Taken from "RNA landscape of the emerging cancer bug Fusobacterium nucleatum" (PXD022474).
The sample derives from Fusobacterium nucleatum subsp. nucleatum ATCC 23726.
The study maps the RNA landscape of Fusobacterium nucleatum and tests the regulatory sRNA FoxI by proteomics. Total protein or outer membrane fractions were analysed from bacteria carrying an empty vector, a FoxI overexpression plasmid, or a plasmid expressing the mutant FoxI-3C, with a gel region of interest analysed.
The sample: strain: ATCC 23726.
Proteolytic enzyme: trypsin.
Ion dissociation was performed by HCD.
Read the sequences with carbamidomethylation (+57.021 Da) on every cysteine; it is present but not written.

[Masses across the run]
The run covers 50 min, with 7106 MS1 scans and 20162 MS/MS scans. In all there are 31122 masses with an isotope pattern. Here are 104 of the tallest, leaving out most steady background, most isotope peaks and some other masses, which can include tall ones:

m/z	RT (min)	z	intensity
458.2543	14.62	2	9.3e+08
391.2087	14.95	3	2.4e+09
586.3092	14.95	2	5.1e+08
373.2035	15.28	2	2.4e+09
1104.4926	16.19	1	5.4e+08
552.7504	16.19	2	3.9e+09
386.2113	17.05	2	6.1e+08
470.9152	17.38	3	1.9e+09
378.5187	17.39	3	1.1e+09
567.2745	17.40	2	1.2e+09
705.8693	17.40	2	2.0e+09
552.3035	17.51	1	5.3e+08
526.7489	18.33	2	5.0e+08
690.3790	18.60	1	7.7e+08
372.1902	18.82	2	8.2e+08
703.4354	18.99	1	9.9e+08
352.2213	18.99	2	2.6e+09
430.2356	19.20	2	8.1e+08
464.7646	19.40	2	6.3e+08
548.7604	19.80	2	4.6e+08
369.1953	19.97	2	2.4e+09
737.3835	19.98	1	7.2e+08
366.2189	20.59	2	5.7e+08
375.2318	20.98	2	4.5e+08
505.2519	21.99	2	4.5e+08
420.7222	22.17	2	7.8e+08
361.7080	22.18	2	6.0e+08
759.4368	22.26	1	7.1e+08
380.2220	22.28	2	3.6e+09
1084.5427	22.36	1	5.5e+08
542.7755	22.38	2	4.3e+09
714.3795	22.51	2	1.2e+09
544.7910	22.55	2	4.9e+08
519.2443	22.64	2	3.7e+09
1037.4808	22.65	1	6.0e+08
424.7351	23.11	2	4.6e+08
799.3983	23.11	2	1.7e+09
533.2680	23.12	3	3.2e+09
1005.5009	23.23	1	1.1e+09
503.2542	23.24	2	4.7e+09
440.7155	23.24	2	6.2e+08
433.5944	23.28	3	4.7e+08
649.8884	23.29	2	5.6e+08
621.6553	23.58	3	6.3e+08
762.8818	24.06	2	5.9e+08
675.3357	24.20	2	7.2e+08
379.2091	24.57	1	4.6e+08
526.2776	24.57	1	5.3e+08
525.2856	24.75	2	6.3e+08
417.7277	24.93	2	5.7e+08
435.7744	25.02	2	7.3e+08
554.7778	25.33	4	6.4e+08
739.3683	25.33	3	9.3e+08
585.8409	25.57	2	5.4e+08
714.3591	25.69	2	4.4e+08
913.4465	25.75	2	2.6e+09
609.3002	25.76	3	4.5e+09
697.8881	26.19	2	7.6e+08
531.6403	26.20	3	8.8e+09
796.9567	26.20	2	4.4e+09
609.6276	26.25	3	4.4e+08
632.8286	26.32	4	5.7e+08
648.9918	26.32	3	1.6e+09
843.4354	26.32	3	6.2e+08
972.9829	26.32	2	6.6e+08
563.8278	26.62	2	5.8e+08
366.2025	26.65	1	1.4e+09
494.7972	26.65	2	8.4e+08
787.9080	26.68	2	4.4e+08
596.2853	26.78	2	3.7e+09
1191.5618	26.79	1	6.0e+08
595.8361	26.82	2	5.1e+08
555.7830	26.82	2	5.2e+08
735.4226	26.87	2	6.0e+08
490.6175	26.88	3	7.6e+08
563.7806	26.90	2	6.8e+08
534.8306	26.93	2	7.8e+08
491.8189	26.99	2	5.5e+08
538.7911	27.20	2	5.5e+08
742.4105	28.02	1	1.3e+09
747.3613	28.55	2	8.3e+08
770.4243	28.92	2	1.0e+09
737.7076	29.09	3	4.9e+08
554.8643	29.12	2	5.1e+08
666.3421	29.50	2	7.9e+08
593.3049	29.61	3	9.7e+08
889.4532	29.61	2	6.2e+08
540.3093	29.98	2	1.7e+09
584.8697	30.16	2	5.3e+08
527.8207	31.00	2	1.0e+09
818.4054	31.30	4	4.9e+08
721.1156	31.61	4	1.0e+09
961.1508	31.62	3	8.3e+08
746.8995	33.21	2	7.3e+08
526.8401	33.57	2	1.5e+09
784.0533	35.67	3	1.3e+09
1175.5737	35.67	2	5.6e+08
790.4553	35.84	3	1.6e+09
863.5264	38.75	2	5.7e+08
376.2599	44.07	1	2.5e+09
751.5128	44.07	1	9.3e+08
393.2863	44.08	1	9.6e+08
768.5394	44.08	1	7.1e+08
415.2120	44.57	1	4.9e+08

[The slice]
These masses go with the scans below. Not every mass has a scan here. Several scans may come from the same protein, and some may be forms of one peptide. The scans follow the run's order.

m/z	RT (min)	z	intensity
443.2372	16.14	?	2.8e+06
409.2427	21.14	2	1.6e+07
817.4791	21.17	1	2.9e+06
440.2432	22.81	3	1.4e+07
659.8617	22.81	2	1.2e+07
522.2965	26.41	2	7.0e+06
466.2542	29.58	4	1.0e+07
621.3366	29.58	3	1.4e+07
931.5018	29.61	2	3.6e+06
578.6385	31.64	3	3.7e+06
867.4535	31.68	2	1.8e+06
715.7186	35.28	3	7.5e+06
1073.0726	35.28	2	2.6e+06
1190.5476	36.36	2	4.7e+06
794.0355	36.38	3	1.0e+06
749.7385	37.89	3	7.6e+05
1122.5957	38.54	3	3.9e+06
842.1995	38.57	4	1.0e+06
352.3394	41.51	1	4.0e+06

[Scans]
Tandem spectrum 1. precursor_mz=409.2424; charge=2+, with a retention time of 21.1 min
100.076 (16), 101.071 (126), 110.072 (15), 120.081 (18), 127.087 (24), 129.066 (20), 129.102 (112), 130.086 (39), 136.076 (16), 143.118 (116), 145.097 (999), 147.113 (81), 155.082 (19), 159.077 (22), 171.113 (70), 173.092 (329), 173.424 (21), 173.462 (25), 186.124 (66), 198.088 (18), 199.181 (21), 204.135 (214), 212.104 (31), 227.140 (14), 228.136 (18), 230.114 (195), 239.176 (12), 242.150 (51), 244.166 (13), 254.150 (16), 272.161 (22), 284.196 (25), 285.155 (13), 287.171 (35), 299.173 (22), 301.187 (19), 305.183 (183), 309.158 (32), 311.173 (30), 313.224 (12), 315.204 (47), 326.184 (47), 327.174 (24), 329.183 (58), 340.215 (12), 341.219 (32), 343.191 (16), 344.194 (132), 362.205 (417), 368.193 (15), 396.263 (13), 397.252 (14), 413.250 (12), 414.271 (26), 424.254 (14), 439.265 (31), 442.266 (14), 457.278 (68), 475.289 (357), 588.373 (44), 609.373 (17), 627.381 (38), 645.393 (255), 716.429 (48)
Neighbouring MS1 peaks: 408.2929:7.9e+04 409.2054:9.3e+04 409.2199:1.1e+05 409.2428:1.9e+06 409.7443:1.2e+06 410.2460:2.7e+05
Candidate peptides:
  TAGIIGTGK	0.99
Peak assignments: 101.071 (int. AG-CO) | 129.066 (int. AG) | 129.102 (y1-H2O) | 130.086 (y1-NH3) | 143.118 (int. GI-CO) | 145.097 (a2) | 147.113 (y1) | 155.082 (b2-H2O) | 159.077 (int. GT) | 171.113 (int. GI) | 173.092 (b2) | 186.124 (y2-H2O) | 204.135 (y2) | 212.104 (b3-H2O) | 230.114 (b3) | 242.150 (int. AGI) | 254.150 (int. IGT-H2O) | 272.161 (int. IGT) | 284.196 (int. GII) | 287.171 (y3-H2O) | 305.183 (y3) | 329.183 (int. IGTG) | 341.219 (int. GIIG) | 344.194 (y4-H2O) | 362.205 (y4) | 457.278 (y5-H2O) | 475.289 (y5) | 588.373 (y6) | 627.381 (y7-H2O) | 645.393 (y7) | 716.429 (y8)

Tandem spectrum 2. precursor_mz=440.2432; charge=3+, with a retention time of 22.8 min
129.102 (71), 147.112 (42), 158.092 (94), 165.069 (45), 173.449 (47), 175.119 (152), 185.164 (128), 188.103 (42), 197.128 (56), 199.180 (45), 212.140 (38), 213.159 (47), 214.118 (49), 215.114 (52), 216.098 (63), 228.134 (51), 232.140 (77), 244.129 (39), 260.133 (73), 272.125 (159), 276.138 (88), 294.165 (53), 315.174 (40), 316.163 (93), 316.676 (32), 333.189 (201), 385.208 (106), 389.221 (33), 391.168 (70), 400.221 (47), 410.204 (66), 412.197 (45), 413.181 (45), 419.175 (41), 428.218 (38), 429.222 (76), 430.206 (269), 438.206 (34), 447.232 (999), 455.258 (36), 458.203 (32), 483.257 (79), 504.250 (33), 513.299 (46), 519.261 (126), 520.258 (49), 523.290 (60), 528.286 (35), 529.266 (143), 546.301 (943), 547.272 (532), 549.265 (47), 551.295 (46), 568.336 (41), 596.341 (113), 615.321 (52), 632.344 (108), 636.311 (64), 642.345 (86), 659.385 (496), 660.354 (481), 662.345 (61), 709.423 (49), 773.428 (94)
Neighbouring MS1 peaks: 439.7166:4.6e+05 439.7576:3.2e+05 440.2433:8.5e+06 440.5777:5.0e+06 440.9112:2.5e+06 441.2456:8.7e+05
Candidate peptides:
  M(+15.99)KDGVILVNTGR	0.99
Peak assignments: 158.092 (y1-NH3) | 175.119 (y1) | 185.164 (int. VI-CO) | 188.103 (int. NT-CO) | 212.140 (b2-CH4SO) | 213.159 (int. VI) | 214.118 (int. VN) | 215.114 (y2-NH3) | 216.098 (int. NT) | 232.140 (y2) | 244.129 (int. KD) | 272.125 (int. DGV) | 276.138 (b2) | 315.174 (y3-H2O) | 316.163 (y3-NH3) | 333.189 (y3) | 385.208 (int. DGVI) | 391.168 (b3) | 400.221 (int. KDGV) | 429.222 (y4-H2O) | 430.206 (y4-NH3) | 447.232 (y4) | 483.257 (b5-CH4SO) | 528.286 (y5-H2O) | 546.301 (y5) | 596.341 (b6-CH4SO) | 659.385 (y6) | 709.423 (b7-CH4SO) | 773.428 (b7)

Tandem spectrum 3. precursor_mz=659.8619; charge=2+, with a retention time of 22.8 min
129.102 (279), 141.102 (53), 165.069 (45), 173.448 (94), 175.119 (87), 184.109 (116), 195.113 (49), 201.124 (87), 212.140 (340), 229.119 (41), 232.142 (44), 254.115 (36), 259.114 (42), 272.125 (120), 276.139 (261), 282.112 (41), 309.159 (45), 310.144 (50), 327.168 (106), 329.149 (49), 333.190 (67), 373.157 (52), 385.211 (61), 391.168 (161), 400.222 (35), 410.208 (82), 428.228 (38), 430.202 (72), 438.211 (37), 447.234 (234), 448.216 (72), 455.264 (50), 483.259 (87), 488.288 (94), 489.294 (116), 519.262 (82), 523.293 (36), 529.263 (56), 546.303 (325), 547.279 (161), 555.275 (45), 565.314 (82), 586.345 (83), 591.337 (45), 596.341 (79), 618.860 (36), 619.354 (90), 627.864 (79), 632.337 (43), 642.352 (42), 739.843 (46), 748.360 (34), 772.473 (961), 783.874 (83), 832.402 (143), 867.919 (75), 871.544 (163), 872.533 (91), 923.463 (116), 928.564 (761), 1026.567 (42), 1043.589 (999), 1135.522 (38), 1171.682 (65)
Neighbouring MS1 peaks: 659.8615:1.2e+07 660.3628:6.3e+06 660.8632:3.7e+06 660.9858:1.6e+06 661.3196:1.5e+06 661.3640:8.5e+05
The same neutral mass as scan 2, in a different charge state and at about the same time. The peaks in common include scan 2's b2, b3, y1, y2, y3, y4 and y5.
Candidate peptides:
  M(+15.99)KDGVILVNTGR	0.99
Peak assignments: 175.119 (y1) | 212.140 (b2-CH4SO) | 232.142 (y2) | 259.114 (b2-NH3) | 272.125 (int. DGV) | 276.139 (b2) | 327.168 (b3-CH4SO) | 333.190 (y3) | 373.157 (b3-H2O) | 385.211 (int. DGVI) | 391.168 (b3) | 400.222 (int. KDGV) | 430.202 (y4-NH3) | 447.234 (y4) | 483.259 (b5-CH4SO) | 546.303 (y5) | 586.345 (y11++) | 596.341 (b6-CH4SO) | 627.864 (precursor-CH4SO++) | 772.473 (y7) | 871.544 (y8) | 928.564 (y9) | 1026.567 (y10-NH3) | 1043.589 (y10) | 1171.682 (y11)

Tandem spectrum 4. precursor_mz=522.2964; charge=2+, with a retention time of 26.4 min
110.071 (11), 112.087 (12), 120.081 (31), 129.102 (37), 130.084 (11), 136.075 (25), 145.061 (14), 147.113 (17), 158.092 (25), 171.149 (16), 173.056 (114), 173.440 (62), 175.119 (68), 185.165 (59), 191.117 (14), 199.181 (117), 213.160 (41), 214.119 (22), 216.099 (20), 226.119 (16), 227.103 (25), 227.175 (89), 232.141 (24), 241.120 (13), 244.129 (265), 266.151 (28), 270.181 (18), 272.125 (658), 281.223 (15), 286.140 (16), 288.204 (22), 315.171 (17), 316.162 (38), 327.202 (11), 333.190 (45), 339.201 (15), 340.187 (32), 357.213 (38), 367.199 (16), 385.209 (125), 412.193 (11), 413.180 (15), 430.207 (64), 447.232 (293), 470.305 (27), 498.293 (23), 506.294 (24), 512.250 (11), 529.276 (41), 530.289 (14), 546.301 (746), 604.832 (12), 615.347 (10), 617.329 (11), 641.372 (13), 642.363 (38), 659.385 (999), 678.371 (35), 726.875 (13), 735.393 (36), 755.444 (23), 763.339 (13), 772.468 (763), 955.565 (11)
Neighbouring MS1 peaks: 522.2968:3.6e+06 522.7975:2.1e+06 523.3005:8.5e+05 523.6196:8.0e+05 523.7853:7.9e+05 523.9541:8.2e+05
Against scan 2, the neutral mass is about 275.13 Da lighter. The peaks in common include scan 2's y1, y2, y3, y4, y5 and y6. Moved by the same mass: scan 2's b7 to 498.293 (b5 here).
Candidate peptides:
  DGVILVNTGR	0.99
Peak assignments: 112.087 (immonium R-NH3) | 145.061 (a2) | 158.092 (y1-NH3) | 173.056 (b2) | 175.119 (y1) | 185.165 (int. VI-CO) | 199.181 (int. IL-CO) | 213.160 (int. VI) | 214.119 (int. VN) | 216.099 (int. NT) | 227.175 (int. IL) | 232.141 (y2) | 244.129 (a3) | 270.181 (int. GVI) | 272.125 (b3) | 316.162 (y3-NH3) | 327.202 (int. LVN) | 333.190 (y3) | 357.213 (a4) | 367.199 (b4-H2O) | 385.209 (b4) | 430.207 (y4-NH3) | 447.232 (y4) | 498.293 (b5) | 529.276 (y5-NH3) | 546.301 (y5) | 641.372 (y6-H2O) | 642.363 (y6-NH3) | 659.385 (y6) | 755.444 (y7-NH3) | 772.468 (y7)

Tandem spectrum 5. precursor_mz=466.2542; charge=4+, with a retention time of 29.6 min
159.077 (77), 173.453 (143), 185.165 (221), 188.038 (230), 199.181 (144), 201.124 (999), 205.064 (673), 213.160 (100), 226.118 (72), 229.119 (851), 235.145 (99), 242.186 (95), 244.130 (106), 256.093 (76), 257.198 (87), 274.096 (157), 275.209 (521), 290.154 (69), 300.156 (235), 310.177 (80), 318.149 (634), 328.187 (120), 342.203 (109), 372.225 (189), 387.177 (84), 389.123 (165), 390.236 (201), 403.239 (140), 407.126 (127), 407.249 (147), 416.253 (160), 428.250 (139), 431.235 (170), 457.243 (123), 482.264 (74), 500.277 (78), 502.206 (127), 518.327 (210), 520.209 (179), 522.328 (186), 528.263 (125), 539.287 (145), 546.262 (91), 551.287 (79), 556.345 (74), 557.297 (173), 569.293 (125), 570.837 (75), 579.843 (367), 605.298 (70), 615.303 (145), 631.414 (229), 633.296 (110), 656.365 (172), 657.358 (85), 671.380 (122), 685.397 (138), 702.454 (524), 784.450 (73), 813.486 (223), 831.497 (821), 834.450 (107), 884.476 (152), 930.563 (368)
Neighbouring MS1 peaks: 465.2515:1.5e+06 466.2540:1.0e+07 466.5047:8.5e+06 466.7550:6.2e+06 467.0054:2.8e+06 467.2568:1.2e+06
Candidate peptides:
  GM(+15.99)LIDSADLVEALKDKK	0.99
Peak assignments: 159.077 (int. SA) | 185.165 (int. LV-CO) | 201.124 (int. ID-CO) | 205.064 (b2) | 213.160 (int. LV) | 229.119 (int. ID) | 242.186 (int. LK) | 244.130 (int. KD) | 257.198 (y2-H2O) | 275.209 (y2) | 290.154 (a3) | 300.156 (int. ADL) | 318.149 (b3) | 328.187 (int. DLV) | 342.203 (int. LID) | 372.225 (y3-H2O) | 390.236 (y3) | 403.239 (a4) | 407.249 (y7-H2O++) | 416.253 (y7++) | 428.250 (int. ALKD) | 431.235 (b4) | 482.264 (b5-CH4SO) | 518.327 (y4) | 522.328 (y9++) | 546.262 (b5) | 569.293 (b6-CH4SO) | 570.837 (y10-H2O++) | 579.843 (y10++) | 605.298 (a6) | 631.414 (y5) | 633.296 (b6) | 702.454 (y6) | 813.486 (y7-H2O) | 831.497 (y7) | 930.563 (y8)

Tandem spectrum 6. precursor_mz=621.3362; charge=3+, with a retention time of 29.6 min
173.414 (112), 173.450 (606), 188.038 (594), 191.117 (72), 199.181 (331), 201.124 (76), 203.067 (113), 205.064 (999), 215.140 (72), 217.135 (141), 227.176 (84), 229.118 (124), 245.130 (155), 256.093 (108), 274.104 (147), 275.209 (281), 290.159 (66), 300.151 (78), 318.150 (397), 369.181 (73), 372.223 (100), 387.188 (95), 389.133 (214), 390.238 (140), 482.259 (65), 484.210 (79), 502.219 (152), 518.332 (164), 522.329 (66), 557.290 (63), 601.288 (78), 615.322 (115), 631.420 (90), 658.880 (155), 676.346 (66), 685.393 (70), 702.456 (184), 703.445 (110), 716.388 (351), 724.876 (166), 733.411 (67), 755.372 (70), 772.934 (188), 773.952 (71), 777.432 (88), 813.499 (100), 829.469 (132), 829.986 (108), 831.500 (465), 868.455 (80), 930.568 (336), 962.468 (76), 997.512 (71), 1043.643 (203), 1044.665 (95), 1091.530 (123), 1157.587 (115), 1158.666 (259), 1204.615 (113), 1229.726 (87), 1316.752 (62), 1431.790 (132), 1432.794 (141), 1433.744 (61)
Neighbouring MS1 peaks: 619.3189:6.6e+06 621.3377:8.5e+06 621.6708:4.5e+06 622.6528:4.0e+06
Same neutral mass as scan 5, at another charge and at about the same time. The peaks in common include scan 5's y2, y3, y4, y5, y6, y7, y8 and y9++.
Candidate peptides:
  GM(+15.99)LIDSADLVEALKDKK	0.99
Peak assignments: 199.181 (int. LI-CO) | 201.124 (int. ID-CO) | 203.067 (int. DS) | 205.064 (b2) | 227.176 (int. LI) | 229.118 (int. ID) | 256.093 (int. DSA-H2O) | 274.104 (int. DSA) | 275.209 (y2) | 290.159 (a3) | 318.150 (b3) | 372.223 (y3-H2O) | 387.188 (int. IDSA) | 389.133 (int. DSAD) | 390.238 (y3) | 518.332 (y4) | 522.329 (y9++) | 631.420 (y5) | 658.880 (y12++) | 702.456 (y6) | 716.388 (y13++) | 772.934 (y14++) | 813.499 (y7-H2O) | 829.469 (y15++) | 831.500 (y7) | 930.568 (y8) | 1043.643 (y9) | 1158.666 (y10) | 1229.726 (y11) | 1316.752 (y12) | 1431.790 (y13) | 1432.794 (y13 M+1)

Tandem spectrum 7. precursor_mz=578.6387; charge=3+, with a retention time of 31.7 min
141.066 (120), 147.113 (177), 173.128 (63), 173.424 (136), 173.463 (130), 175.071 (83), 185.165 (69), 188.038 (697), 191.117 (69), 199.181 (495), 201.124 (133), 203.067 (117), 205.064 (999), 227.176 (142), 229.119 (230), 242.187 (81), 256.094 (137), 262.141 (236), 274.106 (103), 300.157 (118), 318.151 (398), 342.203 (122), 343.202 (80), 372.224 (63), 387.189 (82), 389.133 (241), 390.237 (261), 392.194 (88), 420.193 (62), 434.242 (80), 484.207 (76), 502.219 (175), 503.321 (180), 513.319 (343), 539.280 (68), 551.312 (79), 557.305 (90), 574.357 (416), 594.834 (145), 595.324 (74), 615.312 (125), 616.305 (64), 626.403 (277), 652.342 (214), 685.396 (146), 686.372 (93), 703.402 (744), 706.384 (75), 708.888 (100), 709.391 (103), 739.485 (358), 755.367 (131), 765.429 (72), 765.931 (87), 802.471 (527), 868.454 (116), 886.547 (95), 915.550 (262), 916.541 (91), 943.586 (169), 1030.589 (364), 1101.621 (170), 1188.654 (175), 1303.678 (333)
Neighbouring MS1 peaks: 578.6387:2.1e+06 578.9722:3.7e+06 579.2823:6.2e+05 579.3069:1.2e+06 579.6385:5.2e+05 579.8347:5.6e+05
Against scan 6, the neutral mass is about 128.09 Da lighter. Recurring here: scan 6's b2 and b3. Moved by the same mass: that scan's y2 to 147.113 (y1 here), y3 to 262.141 (y2 here), y4 to 390.237 (y3 here), y5 to 503.321 (y4 here), y6 to 574.357 (y5 here).
Candidate peptides:
  GM(+15.99)LIDSADLVEALKDK	0.99
Peak assignments: 141.066 (b2-CH4SO) | 147.113 (y1) | 175.071 (int. DS-CO) | 199.181 (int. LI-CO) | 201.124 (int. ID-CO) | 203.067 (int. DS) | 205.064 (b2) | 227.176 (int. LI) | 229.119 (int. ID) | 242.187 (int. LK) | 256.094 (int. DSA-H2O) | 262.141 (y2) | 274.106 (int. DSA) | 300.157 (int. ADL) | 318.151 (b3) | 342.203 (int. LID) | 343.202 (y6-H2O++) | 372.224 (y3-H2O) | 387.189 (int. IDSA) | 389.133 (int. DSAD) | 390.237 (y3) | 503.321 (y4) | 551.312 (y10++) | 557.305 (precursor-CH4SO+++) | 574.357 (y5) | 594.834 (y11++) | 652.342 (y12++) | 685.396 (y6-H2O) | 686.372 (y6-NH3) | 703.402 (y6) | 708.888 (y13++) | 709.391 (y13++ M+1) | 765.429 (y14++) | 765.931 (y14++ M+1) | 802.471 (y7) | 915.550 (y8) | 1030.589 (y9) | 1101.621 (y10) | 1188.654 (y11) | 1303.678 (y12)

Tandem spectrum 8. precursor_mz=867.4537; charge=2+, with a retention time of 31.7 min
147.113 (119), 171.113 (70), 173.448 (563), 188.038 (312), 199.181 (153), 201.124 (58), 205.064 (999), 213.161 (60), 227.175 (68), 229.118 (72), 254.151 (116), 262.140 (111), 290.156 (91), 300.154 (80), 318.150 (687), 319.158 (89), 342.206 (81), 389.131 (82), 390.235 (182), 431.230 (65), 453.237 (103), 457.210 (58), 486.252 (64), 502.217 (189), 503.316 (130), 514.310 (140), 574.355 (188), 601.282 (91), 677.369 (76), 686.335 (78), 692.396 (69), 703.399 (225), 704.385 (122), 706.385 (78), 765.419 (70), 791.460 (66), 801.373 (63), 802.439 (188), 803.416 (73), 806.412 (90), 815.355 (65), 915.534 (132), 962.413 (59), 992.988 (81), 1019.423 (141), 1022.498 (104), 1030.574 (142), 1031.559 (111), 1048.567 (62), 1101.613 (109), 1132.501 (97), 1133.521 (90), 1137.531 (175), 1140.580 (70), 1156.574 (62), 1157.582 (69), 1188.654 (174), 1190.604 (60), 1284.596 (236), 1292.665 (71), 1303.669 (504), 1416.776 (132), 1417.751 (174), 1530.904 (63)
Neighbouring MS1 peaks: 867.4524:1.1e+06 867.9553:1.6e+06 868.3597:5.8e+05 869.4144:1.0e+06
The same neutral mass as scan 7, in a different charge state and at about the same time. Recurring here: scan 7's y5, y6, y8, y9, y10, y11, y12 and y14++.
Candidate peptides:
  GM(+15.99)LIDSADLVEALKDK	0.99
Peak assignments: 147.113 (y1) | 199.181 (int. LI-CO) | 201.124 (int. ID-CO) | 205.064 (b2) | 213.161 (int. LV) | 227.175 (int. LI) | 229.118 (int. ID) | 254.151 (b3-CH4SO) | 262.140 (y2) | 290.156 (a3) | 300.154 (int. ADL) | 318.150 (b3) | 389.131 (int. DSAD) | 390.235 (y3) | 431.230 (b4) | 503.316 (y4) | 574.355 (y5) | 703.399 (y6) | 765.419 (y14++) | 915.534 (y8) | 1030.574 (y9) | 1101.613 (y10) | 1188.654 (y11) | 1303.669 (y12) | 1416.776 (y13)

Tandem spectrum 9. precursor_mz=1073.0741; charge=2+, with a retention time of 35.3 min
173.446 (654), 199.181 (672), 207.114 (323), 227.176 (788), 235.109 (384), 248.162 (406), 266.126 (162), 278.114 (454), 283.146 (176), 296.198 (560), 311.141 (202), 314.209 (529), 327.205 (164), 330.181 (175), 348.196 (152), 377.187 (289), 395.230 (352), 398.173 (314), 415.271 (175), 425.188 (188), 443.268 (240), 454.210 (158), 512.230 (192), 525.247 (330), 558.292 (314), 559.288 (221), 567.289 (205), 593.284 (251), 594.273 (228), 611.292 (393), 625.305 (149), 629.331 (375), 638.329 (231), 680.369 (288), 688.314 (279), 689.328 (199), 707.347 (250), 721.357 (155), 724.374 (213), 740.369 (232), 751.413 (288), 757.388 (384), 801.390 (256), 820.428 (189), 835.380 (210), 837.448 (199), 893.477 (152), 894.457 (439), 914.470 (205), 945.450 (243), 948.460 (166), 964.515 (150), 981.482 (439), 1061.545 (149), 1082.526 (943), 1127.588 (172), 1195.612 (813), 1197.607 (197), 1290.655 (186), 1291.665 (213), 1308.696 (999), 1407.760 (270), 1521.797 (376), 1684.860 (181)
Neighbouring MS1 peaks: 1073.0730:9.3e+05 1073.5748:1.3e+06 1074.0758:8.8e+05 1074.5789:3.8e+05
Candidate peptides:
  LLSFYNVLITSHQAYFTK	0.99
Peak assignments: 199.181 (a2) | 207.114 (int. SF-CO) | 227.176 (b2) | 235.109 (int. SF) | 248.162 (y2) | 266.126 (int. HQ) | 278.114 (int. YN) | 283.146 (int. FY-CO) | 296.198 (b3-H2O) | 311.141 (int. FY) | 314.209 (b3) | 327.205 (int. NVL) | 395.230 (y3) | 398.173 (int. SFY) | 443.268 (b4-H2O) | 558.292 (y4) | 629.331 (y5) | 721.357 (b6-NH3) | 740.369 (y6-NH3) | 757.388 (y6) | 820.428 (b7-NH3) | 837.448 (b7) | 894.457 (y7) | 981.482 (y8) | 1082.526 (y9) | 1195.612 (y10) | 1291.665 (y11-NH3) | 1308.696 (y11) | 1407.760 (y12) | 1521.797 (y13) | 1684.860 (y14)

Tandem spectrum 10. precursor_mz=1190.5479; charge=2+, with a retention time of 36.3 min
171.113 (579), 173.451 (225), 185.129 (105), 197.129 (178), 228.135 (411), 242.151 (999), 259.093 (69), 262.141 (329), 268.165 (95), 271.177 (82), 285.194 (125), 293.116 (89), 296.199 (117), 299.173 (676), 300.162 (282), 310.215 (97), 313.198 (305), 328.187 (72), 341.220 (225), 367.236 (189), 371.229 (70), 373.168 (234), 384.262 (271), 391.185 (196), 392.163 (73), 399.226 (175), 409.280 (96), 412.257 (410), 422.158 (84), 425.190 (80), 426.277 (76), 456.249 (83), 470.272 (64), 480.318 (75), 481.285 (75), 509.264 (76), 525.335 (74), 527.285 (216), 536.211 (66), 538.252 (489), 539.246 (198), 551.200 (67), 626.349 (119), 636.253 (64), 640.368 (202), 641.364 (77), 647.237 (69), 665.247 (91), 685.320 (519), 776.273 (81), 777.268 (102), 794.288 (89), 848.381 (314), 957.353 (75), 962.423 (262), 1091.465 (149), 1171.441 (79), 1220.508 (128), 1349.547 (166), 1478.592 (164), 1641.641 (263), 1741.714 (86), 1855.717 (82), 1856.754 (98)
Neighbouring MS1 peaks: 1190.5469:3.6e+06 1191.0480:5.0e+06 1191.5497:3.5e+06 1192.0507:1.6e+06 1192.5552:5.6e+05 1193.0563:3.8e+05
Candidate peptides:
  IGAVALDVYEEEENYFFEDK	0.99
Peak assignments: 171.113 (b2) | 185.129 (int. AL) | 228.135 (int. GAV) | 242.151 (b3) | 259.093 (int. EE) | 262.141 (y2) | 293.116 (int. YE) | 299.173 (int. GAVA) | 328.187 (int. LDV) | 341.220 (b4) | 373.168 (y3-H2O) | 384.262 (a5) | 391.185 (y3) | 399.226 (int. VALD) | 412.257 (b5) | 422.158 (int. YEE) | 525.335 (b6) | 538.252 (y4) | 551.200 (int. YEEE) | 640.368 (b7) | 685.320 (y5) | 848.381 (y6) | 962.423 (y7) | 1091.465 (y8) | 1220.508 (y9) | 1349.547 (y10) | 1478.592 (y11) | 1641.641 (y12)

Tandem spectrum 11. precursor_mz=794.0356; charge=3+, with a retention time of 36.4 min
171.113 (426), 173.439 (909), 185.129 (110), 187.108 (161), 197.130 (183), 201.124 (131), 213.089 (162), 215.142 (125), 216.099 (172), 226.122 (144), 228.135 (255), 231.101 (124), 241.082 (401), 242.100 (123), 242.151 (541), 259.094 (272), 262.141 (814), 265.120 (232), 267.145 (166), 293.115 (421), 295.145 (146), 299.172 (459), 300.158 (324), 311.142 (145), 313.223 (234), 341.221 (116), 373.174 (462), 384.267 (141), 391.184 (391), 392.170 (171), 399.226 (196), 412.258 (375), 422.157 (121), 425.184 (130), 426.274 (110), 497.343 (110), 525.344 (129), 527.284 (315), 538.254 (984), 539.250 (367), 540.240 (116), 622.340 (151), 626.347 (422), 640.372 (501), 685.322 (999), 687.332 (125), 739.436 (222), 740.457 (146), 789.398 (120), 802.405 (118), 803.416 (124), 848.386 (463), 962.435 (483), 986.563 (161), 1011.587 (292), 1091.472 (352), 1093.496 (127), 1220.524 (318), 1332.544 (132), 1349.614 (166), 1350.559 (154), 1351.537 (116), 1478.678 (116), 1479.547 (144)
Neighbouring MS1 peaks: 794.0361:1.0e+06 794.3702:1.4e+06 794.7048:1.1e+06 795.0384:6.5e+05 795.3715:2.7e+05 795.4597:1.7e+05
Same neutral mass as scan 10, in a different charge state and at about the same time. Shared peaks include scan 10's y2, y3, y4, y5, y6, y7, y8 and y9.
Candidate peptides:
  IGAVALDVYEEEENYFFEDK	0.99
Peak assignments: 171.113 (b2) | 185.129 (int. AL) | 228.135 (int. GAV) | 231.101 (int. EE-CO) | 241.082 (int. EE-H2O) | 242.151 (b3) | 259.094 (int. EE) | 262.141 (y2) | 265.120 (int. YE-CO) | 293.115 (int. YE) | 295.145 (int. FF) | 299.172 (int. GAVA) | 300.158 (int. ALD) | 311.142 (int. YF) | 313.223 (a4) | 341.221 (b4) | 373.174 (y3-H2O) | 391.184 (y3) | 399.226 (int. VALD) | 412.258 (b5) | 422.157 (int. YEE) | 425.184 (int. NYF) | 525.344 (b6) | 538.254 (y4) | 640.372 (b7) | 685.322 (y5) | 739.436 (b8) | 848.386 (y6) | 962.435 (y7) | 1091.472 (y8) | 1220.524 (y9) | 1332.544 (y10-NH3)

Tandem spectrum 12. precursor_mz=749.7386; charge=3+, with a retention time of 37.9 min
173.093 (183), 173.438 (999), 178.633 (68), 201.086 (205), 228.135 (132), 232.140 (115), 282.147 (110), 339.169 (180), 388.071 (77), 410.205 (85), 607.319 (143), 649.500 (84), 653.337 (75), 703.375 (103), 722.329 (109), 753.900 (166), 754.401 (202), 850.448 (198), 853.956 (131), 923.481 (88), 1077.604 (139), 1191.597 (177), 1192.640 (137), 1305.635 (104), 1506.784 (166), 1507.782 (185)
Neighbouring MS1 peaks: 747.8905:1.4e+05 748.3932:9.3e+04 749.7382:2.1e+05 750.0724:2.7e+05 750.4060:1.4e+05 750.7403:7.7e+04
Candidate peptides:
  EAVGAITVTTLNNIKDFVEGR	0.90
Peak assignments: 173.093 (a2) | 201.086 (b2) | 228.135 (int. LN) | 232.140 (y2) | 282.147 (b3-H2O) | 339.169 (b4-H2O) | 410.205 (b5-H2O) | 607.319 (y5) | 703.375 (y12++) | 753.900 (y13++) | 754.401 (y13++ M+1) | 850.448 (y7) | 853.956 (y15++) | 1506.784 (y13) | 1507.782 (y13 M+1)

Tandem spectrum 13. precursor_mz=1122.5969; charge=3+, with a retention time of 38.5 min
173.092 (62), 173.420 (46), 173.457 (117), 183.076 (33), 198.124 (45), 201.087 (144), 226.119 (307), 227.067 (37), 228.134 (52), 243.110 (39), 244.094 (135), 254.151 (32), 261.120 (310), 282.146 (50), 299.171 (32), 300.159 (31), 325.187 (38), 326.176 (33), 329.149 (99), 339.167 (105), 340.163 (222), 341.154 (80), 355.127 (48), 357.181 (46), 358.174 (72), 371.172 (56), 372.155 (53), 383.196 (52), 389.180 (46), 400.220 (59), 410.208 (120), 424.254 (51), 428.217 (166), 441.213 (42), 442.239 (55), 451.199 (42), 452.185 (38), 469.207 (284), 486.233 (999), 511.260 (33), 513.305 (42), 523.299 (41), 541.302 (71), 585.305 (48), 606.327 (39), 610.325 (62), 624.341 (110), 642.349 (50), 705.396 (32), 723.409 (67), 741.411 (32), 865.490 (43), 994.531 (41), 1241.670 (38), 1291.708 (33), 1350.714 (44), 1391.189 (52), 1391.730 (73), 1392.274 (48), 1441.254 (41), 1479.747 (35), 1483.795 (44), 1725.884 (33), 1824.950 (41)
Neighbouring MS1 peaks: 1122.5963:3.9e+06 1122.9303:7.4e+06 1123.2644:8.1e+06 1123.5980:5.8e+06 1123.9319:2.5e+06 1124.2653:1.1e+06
Against scan 12, this peptide measures about 1118.57 Da heavier. Recurring here: that scan's b2. Moved by the same mass: that scan's y2 to 1350.714 (y12 here), y5 to 1725.884 (y15 here).
Candidate peptides:
  EAVGAITVTTLNNIKDFVEGRPLVNEVPQNQ	0.90
Peak assignments: 173.092 (a2) | 183.076 (b2-H2O) | 198.124 (int. PQ-CO) | 201.087 (b2) | 226.119 (int. PQ) | 228.134 (int. LN) | 243.110 (y2-H2O) | 244.094 (y2-NH3) | 261.120 (y2) | 282.146 (b3-H2O) | 299.171 (int. AVGA) | 300.159 (b3) | 325.187 (int. VPQ) | 339.167 (b4-H2O) | 340.163 (int. PQN) | 357.181 (b4) | 371.172 (y3-H2O) | 372.155 (y3-NH3) | 389.180 (y3) | 400.220 (a5) | 410.208 (b5-H2O) | 424.254 (int. PLVN) | 428.217 (b5) | 469.207 (y4-NH3) | 486.233 (y4) | 513.305 (a6) | 541.302 (b6) | 585.305 (y5) | 624.341 (b7-H2O) | 642.349 (b7) | 723.409 (b8-H2O) | 741.411 (b8) | 1350.714 (y12) | 1479.747 (y13) | 1725.884 (y15)

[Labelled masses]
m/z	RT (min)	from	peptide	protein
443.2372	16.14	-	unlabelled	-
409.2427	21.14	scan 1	TAGIIGTGK	pdxB
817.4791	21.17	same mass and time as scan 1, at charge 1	TAGIIGTGK	pdxB
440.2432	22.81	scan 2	M(+15.99)KDGVILVNTGR	pdxB
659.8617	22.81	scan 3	M(+15.99)KDGVILVNTGR	pdxB
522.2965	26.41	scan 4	DGVILVNTGR	pdxB
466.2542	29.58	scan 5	GM(+15.99)LIDSADLVEALKDKK	pdxB
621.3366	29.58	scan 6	GM(+15.99)LIDSADLVEALKDKK	pdxB
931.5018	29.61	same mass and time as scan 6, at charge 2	GM(+15.99)LIDSADLVEALKDKK	pdxB
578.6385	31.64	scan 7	GM(+15.99)LIDSADLVEALKDK	pdxB
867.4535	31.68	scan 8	GM(+15.99)LIDSADLVEALKDK	pdxB
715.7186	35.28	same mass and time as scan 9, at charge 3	LLSFYNVLITSHQAYFTK	pdxB
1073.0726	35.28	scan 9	LLSFYNVLITSHQAYFTK	pdxB
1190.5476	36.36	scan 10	IGAVALDVYEEEENYFFEDK	pdxB
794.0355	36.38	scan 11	IGAVALDVYEEEENYFFEDK	pdxB
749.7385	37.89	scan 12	EAVGAITVTTLNNIKDFVEGR	pdxB
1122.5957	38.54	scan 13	EAVGAITVTTLNNIKDFVEGRPLVNEVPQNQ	pdxB
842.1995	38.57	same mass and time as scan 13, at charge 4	EAVGAITVTTLNNIKDFVEGRPLVNEVPQNQ	pdxB
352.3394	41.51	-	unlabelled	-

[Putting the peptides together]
- Scans 1, 2, 3, 4, 5, 6, 7, 8, 9, 10, 11, 12 and 13: 9 peptides of 4-phosphoerythronate dehydrogenase (pdxB, D5REA7). These scans cover residues 148-156, 226-274 and 287-335 of its 335 residues.